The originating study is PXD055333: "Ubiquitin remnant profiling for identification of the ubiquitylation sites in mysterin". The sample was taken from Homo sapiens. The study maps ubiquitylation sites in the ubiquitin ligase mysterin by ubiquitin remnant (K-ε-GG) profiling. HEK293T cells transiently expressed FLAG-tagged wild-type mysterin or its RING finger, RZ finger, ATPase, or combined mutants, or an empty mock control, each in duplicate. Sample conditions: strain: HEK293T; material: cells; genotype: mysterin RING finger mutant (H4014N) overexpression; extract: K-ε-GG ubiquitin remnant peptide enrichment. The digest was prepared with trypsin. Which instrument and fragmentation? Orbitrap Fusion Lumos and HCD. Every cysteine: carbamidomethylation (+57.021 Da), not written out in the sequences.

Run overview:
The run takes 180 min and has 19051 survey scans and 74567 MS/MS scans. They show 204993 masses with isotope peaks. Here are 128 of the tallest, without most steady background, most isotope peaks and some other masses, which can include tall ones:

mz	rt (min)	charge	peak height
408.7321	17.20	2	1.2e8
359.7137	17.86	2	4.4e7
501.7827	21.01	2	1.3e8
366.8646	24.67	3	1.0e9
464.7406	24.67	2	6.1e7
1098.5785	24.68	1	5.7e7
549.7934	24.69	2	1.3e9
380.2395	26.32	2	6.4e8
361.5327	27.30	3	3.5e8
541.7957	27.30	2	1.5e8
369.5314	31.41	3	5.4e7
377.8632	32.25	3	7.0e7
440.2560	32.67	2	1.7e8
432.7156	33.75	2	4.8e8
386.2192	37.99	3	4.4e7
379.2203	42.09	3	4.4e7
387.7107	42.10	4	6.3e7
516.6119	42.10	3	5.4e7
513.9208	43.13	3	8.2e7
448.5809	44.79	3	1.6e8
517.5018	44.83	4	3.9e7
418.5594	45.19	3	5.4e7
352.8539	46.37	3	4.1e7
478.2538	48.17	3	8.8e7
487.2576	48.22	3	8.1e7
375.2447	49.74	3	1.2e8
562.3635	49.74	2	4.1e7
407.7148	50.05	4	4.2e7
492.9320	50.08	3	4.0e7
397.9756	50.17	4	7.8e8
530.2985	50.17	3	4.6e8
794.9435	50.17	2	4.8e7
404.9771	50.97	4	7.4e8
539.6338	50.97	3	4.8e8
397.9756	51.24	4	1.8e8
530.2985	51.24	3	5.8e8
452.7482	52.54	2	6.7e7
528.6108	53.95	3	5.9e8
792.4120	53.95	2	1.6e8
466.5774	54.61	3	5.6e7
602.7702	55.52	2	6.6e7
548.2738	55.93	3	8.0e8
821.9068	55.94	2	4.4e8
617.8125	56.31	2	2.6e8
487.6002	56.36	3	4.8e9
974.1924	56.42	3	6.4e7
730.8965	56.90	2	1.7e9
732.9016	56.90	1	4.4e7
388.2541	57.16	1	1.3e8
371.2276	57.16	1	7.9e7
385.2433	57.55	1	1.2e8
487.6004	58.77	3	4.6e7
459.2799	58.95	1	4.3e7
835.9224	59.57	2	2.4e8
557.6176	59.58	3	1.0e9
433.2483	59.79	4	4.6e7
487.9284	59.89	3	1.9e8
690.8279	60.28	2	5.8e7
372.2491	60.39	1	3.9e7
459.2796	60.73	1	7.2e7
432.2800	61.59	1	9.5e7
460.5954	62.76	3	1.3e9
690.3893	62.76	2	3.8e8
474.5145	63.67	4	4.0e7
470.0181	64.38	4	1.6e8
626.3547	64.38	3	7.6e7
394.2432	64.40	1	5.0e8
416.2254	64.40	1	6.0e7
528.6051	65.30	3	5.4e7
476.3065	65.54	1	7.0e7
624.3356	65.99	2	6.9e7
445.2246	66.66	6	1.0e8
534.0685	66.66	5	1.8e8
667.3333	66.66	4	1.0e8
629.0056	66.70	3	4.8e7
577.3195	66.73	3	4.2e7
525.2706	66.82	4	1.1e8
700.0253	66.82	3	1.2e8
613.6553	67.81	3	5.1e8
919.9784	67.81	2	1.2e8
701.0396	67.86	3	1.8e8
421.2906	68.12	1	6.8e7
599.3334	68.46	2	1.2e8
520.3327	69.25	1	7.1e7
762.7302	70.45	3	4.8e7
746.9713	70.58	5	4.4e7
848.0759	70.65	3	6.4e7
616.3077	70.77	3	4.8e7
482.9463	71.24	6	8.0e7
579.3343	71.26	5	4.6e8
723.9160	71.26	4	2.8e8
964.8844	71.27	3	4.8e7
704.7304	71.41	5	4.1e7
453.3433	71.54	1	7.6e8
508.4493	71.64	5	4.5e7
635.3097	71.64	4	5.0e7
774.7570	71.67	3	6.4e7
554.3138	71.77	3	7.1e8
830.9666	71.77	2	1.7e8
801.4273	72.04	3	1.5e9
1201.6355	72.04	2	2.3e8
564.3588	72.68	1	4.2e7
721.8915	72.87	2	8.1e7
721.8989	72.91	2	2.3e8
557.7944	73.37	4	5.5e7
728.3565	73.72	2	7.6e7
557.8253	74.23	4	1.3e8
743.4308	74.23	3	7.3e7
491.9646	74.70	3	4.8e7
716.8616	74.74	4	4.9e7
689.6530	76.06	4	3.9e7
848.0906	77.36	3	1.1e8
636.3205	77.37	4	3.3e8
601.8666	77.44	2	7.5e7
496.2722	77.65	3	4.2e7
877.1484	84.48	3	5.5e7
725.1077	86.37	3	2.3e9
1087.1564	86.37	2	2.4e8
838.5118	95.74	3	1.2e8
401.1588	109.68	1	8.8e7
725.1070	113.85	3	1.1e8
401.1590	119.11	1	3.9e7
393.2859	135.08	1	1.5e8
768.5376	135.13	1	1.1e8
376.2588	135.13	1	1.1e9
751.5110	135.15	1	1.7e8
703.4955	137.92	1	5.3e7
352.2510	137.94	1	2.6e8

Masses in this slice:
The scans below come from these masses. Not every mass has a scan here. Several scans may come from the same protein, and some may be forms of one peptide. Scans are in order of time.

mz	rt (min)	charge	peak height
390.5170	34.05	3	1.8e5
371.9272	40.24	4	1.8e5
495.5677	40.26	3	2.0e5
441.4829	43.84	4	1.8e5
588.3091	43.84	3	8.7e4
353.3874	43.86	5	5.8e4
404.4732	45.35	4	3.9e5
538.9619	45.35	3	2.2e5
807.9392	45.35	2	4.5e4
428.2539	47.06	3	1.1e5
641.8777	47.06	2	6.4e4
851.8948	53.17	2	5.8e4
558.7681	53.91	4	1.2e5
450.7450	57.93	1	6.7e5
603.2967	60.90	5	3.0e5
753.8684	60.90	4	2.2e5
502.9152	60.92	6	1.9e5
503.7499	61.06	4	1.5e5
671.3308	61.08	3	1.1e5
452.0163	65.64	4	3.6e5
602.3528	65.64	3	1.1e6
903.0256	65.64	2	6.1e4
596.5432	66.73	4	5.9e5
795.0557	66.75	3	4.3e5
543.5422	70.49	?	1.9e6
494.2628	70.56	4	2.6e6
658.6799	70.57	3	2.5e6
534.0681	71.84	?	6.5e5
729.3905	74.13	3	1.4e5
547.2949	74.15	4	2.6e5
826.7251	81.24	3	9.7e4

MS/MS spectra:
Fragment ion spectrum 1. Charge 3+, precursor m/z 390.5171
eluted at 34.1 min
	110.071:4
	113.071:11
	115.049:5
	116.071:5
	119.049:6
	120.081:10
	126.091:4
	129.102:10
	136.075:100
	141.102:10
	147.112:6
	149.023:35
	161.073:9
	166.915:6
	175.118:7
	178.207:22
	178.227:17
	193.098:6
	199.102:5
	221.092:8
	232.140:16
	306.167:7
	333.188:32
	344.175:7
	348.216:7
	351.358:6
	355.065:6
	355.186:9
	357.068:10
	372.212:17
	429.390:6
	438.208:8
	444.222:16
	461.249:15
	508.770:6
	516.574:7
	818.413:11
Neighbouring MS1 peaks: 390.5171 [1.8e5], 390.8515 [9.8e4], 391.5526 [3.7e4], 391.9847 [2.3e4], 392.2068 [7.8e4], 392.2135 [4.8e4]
Call: YGMDK[GG]QTGR (high, 99%)
Marked peaks: 136.075 [Y immonium]; 175.118 [y_1]; 193.098 [a_2]; 221.092 [b_2]; 232.140 [y_2]; 333.188 [y_3]; 444.222 [y_4-NH3]; 461.249 [y_4]; 818.413 [y_6]

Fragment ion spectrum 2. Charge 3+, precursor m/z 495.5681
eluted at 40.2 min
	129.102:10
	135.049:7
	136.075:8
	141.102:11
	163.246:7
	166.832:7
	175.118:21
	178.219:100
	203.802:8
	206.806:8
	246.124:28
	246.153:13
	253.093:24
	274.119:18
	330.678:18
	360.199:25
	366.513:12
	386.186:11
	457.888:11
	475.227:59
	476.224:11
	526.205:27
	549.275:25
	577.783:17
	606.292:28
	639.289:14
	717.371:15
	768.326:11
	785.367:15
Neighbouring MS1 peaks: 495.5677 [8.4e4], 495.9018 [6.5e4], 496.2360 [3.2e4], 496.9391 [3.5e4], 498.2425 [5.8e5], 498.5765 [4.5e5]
Call: SWHDIEK[GG]DNAR (high, 99%)
Marked peaks: 175.118 [y_1]; 246.124 [a_2]; 246.153 [y_2]; 253.093 [HD internal]; 274.119 [b_2]; 360.199 [y_3]; 475.227 [y_4]; 526.205 [b_4]; 606.292 [y_9++]; 639.289 [b_5]; 717.371 [y_5]; 768.326 [b_6]

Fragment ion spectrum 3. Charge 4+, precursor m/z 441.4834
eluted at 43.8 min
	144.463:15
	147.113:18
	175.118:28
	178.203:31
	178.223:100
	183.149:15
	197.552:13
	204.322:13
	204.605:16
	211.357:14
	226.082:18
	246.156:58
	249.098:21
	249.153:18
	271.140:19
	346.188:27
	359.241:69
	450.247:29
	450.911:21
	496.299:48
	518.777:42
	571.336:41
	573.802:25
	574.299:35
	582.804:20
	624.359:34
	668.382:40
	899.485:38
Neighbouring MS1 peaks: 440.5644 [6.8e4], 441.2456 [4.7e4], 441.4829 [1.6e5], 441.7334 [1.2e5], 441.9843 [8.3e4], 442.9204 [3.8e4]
Call: ENLK[GG]QHFQQHLAR (high, 99%)
Marked peaks: 175.118 [y_1]; 226.082 [b_2-H2O]; 246.156 [y_2]; 346.188 [y_8+++]; 359.241 [y_3]; 450.247 [y_7++]; 496.299 [y_4]; 518.777 [y_8++]; 574.299 [y_9-NH3++]; 582.804 [y_9++]; 624.359 [y_5]; 899.485 [y_7]

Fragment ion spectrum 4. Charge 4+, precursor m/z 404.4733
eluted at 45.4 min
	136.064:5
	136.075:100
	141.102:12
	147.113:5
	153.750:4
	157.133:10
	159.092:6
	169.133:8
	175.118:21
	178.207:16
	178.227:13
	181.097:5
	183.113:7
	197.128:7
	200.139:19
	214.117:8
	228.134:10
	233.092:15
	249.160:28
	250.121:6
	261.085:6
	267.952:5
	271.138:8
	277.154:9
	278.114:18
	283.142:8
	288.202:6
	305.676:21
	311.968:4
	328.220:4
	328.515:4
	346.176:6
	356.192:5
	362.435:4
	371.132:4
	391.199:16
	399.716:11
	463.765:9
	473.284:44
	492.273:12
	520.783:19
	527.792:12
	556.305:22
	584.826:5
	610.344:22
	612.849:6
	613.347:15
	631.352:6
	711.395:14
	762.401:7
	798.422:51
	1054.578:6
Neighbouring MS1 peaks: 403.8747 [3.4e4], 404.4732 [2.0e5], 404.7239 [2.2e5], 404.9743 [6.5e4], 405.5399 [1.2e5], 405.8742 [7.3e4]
Call: LYNLAK[GG]STHGQLR (high, 99%)
Marked peaks: 136.075 [Y immonium]; 175.118 [y_1]; 200.139 [NL-CO internal]; 228.134 [NL internal]; 249.160 [a_2]; 250.121 [YN-CO internal]; 277.154 [b_2]; 278.114 [YN internal]; 288.202 [y_2]; 305.676 [y_5++]; 356.192 [y_6++]; 391.199 [b_3]; 399.716 [y_7++]; 473.284 [y_4]; 520.783 [y_8++]; 556.305 [y_9++]; 610.344 [y_5]; 612.849 [y_10++]; 711.395 [y_6]; 798.422 [y_7]

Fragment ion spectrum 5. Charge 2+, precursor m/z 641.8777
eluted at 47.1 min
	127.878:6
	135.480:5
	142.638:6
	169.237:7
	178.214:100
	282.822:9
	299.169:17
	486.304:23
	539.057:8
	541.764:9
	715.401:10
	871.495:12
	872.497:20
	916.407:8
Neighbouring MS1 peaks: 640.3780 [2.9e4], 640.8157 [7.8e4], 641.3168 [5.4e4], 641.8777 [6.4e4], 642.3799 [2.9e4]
Call: NALLGVTGAPK[GG]K (fairly high, 85%); alternatively NALLGVTGAPKK[GG] (very low, 5%)
Marked peaks, taking the likeliest candidate: 299.169 [b_3]; 486.304 [y_3]; 715.401 [y_6]; 871.495 [y_8]

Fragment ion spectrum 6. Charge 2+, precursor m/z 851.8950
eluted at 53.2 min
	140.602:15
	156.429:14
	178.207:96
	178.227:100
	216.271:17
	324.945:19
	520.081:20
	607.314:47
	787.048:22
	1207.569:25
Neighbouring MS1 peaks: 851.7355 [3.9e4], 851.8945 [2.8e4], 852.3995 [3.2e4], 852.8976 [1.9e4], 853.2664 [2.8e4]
Call: FGQYNK[GG]EDPTSFR (low, 60%)
Marked peaks: 607.314 [y_5]; 1207.569 [y_9]

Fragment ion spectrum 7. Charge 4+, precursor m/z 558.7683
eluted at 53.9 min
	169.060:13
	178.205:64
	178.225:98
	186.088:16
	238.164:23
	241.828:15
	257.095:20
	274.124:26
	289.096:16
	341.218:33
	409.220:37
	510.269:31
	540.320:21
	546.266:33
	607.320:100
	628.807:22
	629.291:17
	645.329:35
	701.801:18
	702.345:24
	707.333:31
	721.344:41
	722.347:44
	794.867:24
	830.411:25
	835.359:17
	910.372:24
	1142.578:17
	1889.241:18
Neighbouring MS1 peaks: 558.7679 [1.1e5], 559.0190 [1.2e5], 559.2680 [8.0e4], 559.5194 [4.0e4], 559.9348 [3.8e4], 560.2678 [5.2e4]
Call: LCQK[GG]FGQYNKEDPTSFR (high, 99%)
Marked peaks: 274.124 [b_2]; 409.220 [y_3]; 510.269 [y_4]; 607.320 [y_5]; 628.807 [y_10++]; 721.344 [y_12++]; 722.347 [y_6]; 794.867 [y_13++]; 830.411 [b_6-H2O]

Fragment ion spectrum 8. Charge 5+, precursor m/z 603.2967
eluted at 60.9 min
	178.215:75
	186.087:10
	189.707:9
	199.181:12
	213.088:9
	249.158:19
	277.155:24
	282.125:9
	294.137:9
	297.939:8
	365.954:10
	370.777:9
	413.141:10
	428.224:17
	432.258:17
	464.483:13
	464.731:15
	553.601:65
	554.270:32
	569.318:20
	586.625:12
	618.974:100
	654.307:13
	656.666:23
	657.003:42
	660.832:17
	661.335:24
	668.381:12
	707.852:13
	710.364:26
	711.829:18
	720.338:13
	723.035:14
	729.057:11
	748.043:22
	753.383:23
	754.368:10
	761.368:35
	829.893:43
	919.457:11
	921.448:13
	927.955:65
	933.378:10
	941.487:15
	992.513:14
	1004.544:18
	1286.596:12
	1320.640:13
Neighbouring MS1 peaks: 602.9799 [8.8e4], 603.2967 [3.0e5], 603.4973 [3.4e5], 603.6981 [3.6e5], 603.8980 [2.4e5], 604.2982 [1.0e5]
Call: ANK[GG]SQECLIPVHVDGDGHCLVHAVSR (high, 99%)
Marked peaks: 186.087 [b_2]; 428.224 [b_3]; 432.258 [y_4]; 553.601 [y_15+++]; 569.318 [y_5]; 586.625 [y_16+++]; 618.974 [y_17+++]; 654.307 [y_12++]; 656.666 [y_18+++]; 657.003 [y_18+++ isotope]; 668.381 [y_6]; 711.829 [y_13++]; 761.368 [y_14++]; 829.893 [y_15++]; 919.457 [y_17-NH3++]; 927.955 [y_17++]; 941.487 [y_8]

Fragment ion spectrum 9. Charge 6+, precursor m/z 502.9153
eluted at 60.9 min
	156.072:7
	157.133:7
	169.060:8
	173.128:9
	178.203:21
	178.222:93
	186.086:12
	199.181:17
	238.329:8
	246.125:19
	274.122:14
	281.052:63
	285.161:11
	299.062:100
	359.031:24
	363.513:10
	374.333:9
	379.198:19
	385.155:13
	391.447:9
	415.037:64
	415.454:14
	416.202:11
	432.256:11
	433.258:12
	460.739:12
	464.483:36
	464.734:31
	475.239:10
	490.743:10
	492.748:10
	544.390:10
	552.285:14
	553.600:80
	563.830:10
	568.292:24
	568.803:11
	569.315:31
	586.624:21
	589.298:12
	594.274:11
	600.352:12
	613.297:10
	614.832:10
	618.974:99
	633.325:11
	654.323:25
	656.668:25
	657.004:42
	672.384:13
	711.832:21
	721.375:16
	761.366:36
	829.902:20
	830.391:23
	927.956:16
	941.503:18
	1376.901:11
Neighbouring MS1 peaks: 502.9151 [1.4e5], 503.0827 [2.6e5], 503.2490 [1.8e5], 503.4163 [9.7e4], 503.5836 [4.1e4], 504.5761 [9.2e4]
The same neutral mass as scan 8, in a different charge state and at about the same time. The peaks in common include scan 8's y_13++, y_14++, y_15++, y_15+++, y_16+++, y_17++, y_17+++ and y_18+++.
Call: ANK[GG]SQECLIPVHVDGDGHCLVHAVSR (fairly high, 90%)
Marked peaks: 169.060 [b_2-NH3]; 186.086 [b_2]; 285.161 [y_5++]; 379.198 [y_10+++]; 432.256 [y_4]; 433.258 [PVHV internal]; 552.285 [y_5-NH3]; 553.600 [y_15+++]; 568.292 [y_10++]; 569.315 [y_5]; 586.624 [y_16+++]; 618.974 [y_17+++]; 654.323 [y_12++]; 656.668 [y_18+++]; 657.004 [y_18+++ isotope]; 711.832 [y_13++]; 761.366 [y_14++]; 829.902 [y_15++]; 927.956 [y_17++]; 941.503 [y_8]

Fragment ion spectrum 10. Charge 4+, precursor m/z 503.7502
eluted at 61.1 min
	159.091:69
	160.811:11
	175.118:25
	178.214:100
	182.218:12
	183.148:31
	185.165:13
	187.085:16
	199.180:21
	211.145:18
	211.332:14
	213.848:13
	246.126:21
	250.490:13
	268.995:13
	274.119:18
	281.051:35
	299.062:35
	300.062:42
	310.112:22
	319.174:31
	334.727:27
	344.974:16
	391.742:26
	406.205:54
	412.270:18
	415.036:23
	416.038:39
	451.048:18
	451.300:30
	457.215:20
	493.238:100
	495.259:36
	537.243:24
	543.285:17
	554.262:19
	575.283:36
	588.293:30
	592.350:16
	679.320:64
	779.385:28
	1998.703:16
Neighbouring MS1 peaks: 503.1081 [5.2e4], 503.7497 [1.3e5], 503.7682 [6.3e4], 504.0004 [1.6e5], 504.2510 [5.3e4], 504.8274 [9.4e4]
Call: DGHLNK[GG]PICIAWSSSGR (high, 99%)
Marked peaks: 159.091 [W immonium]; 175.118 [y_1]; 310.112 [b_3]; 319.174 [y_3]; 406.205 [y_4]; 493.238 [y_5]; 495.259 [b_8++]; 537.243 [b_5]; 575.283 [b_9++]; 679.320 [y_6]; 779.385 [b_6]

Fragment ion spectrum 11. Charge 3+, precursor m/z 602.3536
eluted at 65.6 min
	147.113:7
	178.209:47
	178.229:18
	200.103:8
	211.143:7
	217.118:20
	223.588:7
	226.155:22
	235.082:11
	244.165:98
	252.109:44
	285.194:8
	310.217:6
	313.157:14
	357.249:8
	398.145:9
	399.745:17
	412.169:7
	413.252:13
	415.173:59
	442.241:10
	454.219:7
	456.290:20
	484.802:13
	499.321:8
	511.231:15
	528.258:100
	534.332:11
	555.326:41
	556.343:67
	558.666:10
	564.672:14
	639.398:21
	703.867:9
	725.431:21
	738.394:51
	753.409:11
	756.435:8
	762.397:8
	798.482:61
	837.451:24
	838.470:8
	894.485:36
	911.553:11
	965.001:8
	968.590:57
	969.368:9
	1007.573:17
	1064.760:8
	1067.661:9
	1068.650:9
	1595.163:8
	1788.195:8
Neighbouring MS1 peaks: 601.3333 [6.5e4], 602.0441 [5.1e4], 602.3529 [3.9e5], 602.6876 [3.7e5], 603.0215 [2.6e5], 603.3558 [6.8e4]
Call: NHYIPLVGIK[GG]GAALPK (high, 99%)
Marked peaks: 147.113 [y_1]; 200.103 [GAA internal]; 211.143 [IP internal]; 226.155 [y_2-H2O]; 235.082 [b_2-NH3]; 244.165 [y_2]; 252.109 [b_2]; 313.157 [b_5++]; 357.249 [y_3]; 398.145 [b_3-NH3]; 399.745 [y_7++]; 413.252 [GIK[GG] internal]; 415.173 [b_3]; 442.241 [K[GG]GAA internal]; 456.290 [y_8++]; 484.802 [y_9++]; 499.321 [y_5]; 511.231 [b_4-NH3]; 528.258 [b_4]; 534.332 [y_10++]; 556.343 [y_6]; 639.398 [y_12++]; 738.394 [b_6]; 798.482 [y_7]; 837.451 [b_7]; 894.485 [b_8]; 911.553 [y_8]; 968.590 [y_9]; 1007.573 [b_9]; 1067.661 [y_10]

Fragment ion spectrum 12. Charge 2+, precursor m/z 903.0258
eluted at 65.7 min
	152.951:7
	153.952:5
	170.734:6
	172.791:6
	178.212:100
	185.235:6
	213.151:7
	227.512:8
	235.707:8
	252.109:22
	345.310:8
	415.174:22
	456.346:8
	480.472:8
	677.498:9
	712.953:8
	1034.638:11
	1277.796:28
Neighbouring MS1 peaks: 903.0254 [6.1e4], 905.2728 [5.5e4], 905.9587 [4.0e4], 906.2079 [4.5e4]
Call: NHYIPLVGIK[GG]GAALPK (low, 50%); alternatively NHYIPLVGIKGAALPK[GG] (very low, 10%)
Marked peaks, taking the likeliest candidate: 252.109 [b_2]; 415.174 [b_3]; 1277.796 [y_12]

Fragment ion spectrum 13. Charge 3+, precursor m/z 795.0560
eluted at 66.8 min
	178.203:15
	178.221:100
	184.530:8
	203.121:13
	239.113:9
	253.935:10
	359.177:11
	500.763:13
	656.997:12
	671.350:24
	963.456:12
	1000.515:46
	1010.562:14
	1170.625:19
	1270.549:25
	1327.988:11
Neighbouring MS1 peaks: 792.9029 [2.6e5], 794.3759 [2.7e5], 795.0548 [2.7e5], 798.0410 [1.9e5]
Call: MVQVHELSCEGISK[GG]SYVFR (fairly high, 90%)
Marked peaks: 203.121 [a_2]; 359.177 [b_3]; 500.763 [y_7++]; 671.350 [y_5]; 963.456 [y_15++]; 1000.515 [y_7]; 1170.625 [y_9]; 1270.549 [b_11]

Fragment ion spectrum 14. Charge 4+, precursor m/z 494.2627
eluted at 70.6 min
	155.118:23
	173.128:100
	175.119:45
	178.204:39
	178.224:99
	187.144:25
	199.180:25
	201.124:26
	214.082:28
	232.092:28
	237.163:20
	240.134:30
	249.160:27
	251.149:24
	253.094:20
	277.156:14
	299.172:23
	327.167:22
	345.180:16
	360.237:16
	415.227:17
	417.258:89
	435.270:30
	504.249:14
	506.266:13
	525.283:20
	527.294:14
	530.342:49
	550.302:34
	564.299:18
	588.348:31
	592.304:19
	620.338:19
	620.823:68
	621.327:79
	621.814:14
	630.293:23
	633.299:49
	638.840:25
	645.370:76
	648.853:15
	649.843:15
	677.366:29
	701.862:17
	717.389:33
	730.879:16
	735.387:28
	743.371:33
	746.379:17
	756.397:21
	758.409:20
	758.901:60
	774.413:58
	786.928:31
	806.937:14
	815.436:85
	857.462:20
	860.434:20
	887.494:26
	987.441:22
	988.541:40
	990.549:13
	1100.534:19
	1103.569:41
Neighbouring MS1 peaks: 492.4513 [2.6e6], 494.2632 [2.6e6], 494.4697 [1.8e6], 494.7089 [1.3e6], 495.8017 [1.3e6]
Call: SGSLLYLHDTLEDIK[GG]R (high, 99%)
Marked peaks: 173.128 [SL-CO internal]; 175.119 [y_1]; 201.124 [SL internal]; 214.082 [b_3-H2O]; 232.092 [b_3]; 249.160 [LY-CO internal]; 251.149 [LH internal]; 253.094 [HD internal]; 277.156 [LY internal]; 327.167 [b_4-H2O]; 345.180 [b_4]; 417.258 [y_2]; 506.266 [y_11+++]; 530.342 [y_3]; 620.823 [y_9++]; 621.327 [b_6]; 645.370 [y_4]; 677.366 [y_10++]; 756.397 [y_5-H2O]; 758.901 [y_11++]; 774.413 [y_5]; 815.436 [y_12++]; 887.494 [y_6]; 988.541 [y_7]; 1103.569 [y_8]

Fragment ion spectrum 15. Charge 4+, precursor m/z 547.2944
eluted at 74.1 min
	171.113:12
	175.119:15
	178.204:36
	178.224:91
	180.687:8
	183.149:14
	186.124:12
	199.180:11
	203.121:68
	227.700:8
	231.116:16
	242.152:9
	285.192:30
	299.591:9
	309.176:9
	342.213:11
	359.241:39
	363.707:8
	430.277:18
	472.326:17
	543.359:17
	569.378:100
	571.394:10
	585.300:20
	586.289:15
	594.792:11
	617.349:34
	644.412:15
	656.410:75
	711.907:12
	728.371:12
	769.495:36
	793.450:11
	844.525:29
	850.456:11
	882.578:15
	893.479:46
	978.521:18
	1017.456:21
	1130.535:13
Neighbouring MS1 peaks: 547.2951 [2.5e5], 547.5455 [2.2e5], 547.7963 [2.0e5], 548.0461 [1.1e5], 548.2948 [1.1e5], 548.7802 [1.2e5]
Call: VMGLSNYHCK[GG]LLSPILAR (high, 99%)
Marked peaks: 171.113 [GL internal]; 175.119 [y_1]; 203.121 [a_2]; 231.116 [b_2]; 285.192 [y_5++]; 342.213 [y_3-NH3]; 359.241 [y_3]; 472.326 [y_4]; 569.378 [y_5]; 656.410 [y_6]; 769.495 [y_7]; 882.578 [y_8]; 893.479 [y_14++]; 978.521 [y_16++]

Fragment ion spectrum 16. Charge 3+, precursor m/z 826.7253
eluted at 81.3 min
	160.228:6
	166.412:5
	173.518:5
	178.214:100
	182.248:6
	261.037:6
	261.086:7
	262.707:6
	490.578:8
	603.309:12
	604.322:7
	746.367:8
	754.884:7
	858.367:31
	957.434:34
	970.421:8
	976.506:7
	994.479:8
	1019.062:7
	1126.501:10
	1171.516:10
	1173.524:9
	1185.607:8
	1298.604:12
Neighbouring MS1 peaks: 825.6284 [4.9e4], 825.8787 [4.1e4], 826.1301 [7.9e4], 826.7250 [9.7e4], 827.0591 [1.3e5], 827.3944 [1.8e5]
Call: TDK[GG]NYSFPLNNLVCSYDSVK (low, 60%)
Marked peaks: 746.367 [y_13-NH3++]; 754.884 [y_13++]; 858.367 [y_7]; 957.434 [y_8]; 970.421 [b_7]; 1298.604 [y_11]

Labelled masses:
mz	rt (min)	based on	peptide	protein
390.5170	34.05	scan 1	YGMDK[GG]QTGR	VCPIP1
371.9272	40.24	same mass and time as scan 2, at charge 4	SWHDIEK[GG]DNAR	SEC23B
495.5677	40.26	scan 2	SWHDIEK[GG]DNAR	SEC23B
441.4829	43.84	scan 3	ENLK[GG]QHFQQHLAR	VCPIP1
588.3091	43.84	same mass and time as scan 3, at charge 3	ENLK[GG]QHFQQHLAR	VCPIP1
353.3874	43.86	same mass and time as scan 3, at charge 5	ENLK[GG]QHFQQHLAR	VCPIP1
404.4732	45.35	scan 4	LYNLAK[GG]STHGQLR	VCPIP1
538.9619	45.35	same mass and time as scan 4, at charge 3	LYNLAK[GG]STHGQLR	VCPIP1
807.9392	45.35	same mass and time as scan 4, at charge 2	LYNLAK[GG]STHGQLR	VCPIP1
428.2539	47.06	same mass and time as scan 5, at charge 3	NALLGVTGAPK[GG]K (site uncertain)	VCPIP1
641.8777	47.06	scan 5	NALLGVTGAPK[GG]K (site uncertain)	VCPIP1
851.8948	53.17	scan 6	FGQYNK[GG]EDPTSFR (uncertain)	SEC23B, if the peptide is right
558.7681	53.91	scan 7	LCQK[GG]FGQYNKEDPTSFR	SEC23B
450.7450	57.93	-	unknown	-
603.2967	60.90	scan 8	ANK[GG]SQECLIPVHVDGDGHCLVHAVSR	VCPIP1
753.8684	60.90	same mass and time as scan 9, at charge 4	ANK[GG]SQECLIPVHVDGDGHCLVHAVSR	VCPIP1
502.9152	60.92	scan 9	ANK[GG]SQECLIPVHVDGDGHCLVHAVSR	VCPIP1
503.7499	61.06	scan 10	DGHLNK[GG]PICIAWSSSGR	VCPIP1
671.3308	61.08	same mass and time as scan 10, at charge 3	DGHLNK[GG]PICIAWSSSGR	VCPIP1
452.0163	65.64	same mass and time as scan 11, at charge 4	NHYIPLVGIK[GG]GAALPK	VCPIP1
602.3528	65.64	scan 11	NHYIPLVGIK[GG]GAALPK	VCPIP1
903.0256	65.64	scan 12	NHYIPLVGIK[GG]GAALPK (only a guess)	VCPIP1, if the peptide is right
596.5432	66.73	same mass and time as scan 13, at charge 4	MVQVHELSCEGISK[GG]SYVFR	SEC23B
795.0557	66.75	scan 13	MVQVHELSCEGISK[GG]SYVFR	SEC23B
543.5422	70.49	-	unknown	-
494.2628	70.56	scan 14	SGSLLYLHDTLEDIK[GG]R	VCPIP1
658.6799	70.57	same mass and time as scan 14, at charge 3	SGSLLYLHDTLEDIK[GG]R	VCPIP1
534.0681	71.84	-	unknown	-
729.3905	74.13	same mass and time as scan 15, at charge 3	VMGLSNYHCK[GG]LLSPILAR	VCPIP1
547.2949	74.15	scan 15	VMGLSNYHCK[GG]LLSPILAR	VCPIP1
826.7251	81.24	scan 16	TDK[GG]NYSFPLNNLVCSYDSVK (uncertain)	VCPIP1, if the peptide is right

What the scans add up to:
- Scans 1, 3, 4, 5, 8, 9, 10, 11, 14 and 15: 9 peptides of Deubiquitinating protein VCPIP1 (VCPIP1, Q96JH7). These scans cover residues 101-112, 119-145, 185-226, 240-252, 336-368 and 491-503 of its 1222 residues. Scans 12 and 16 may belong here too.
- Scans 2, 7 and 13: 3 peptides of Protein transport protein Sec23B (SEC23B, Q15437). These scans cover residues 172-190, 314-324 and 555-571 of its 767 residues. Scan 6 may belong here too.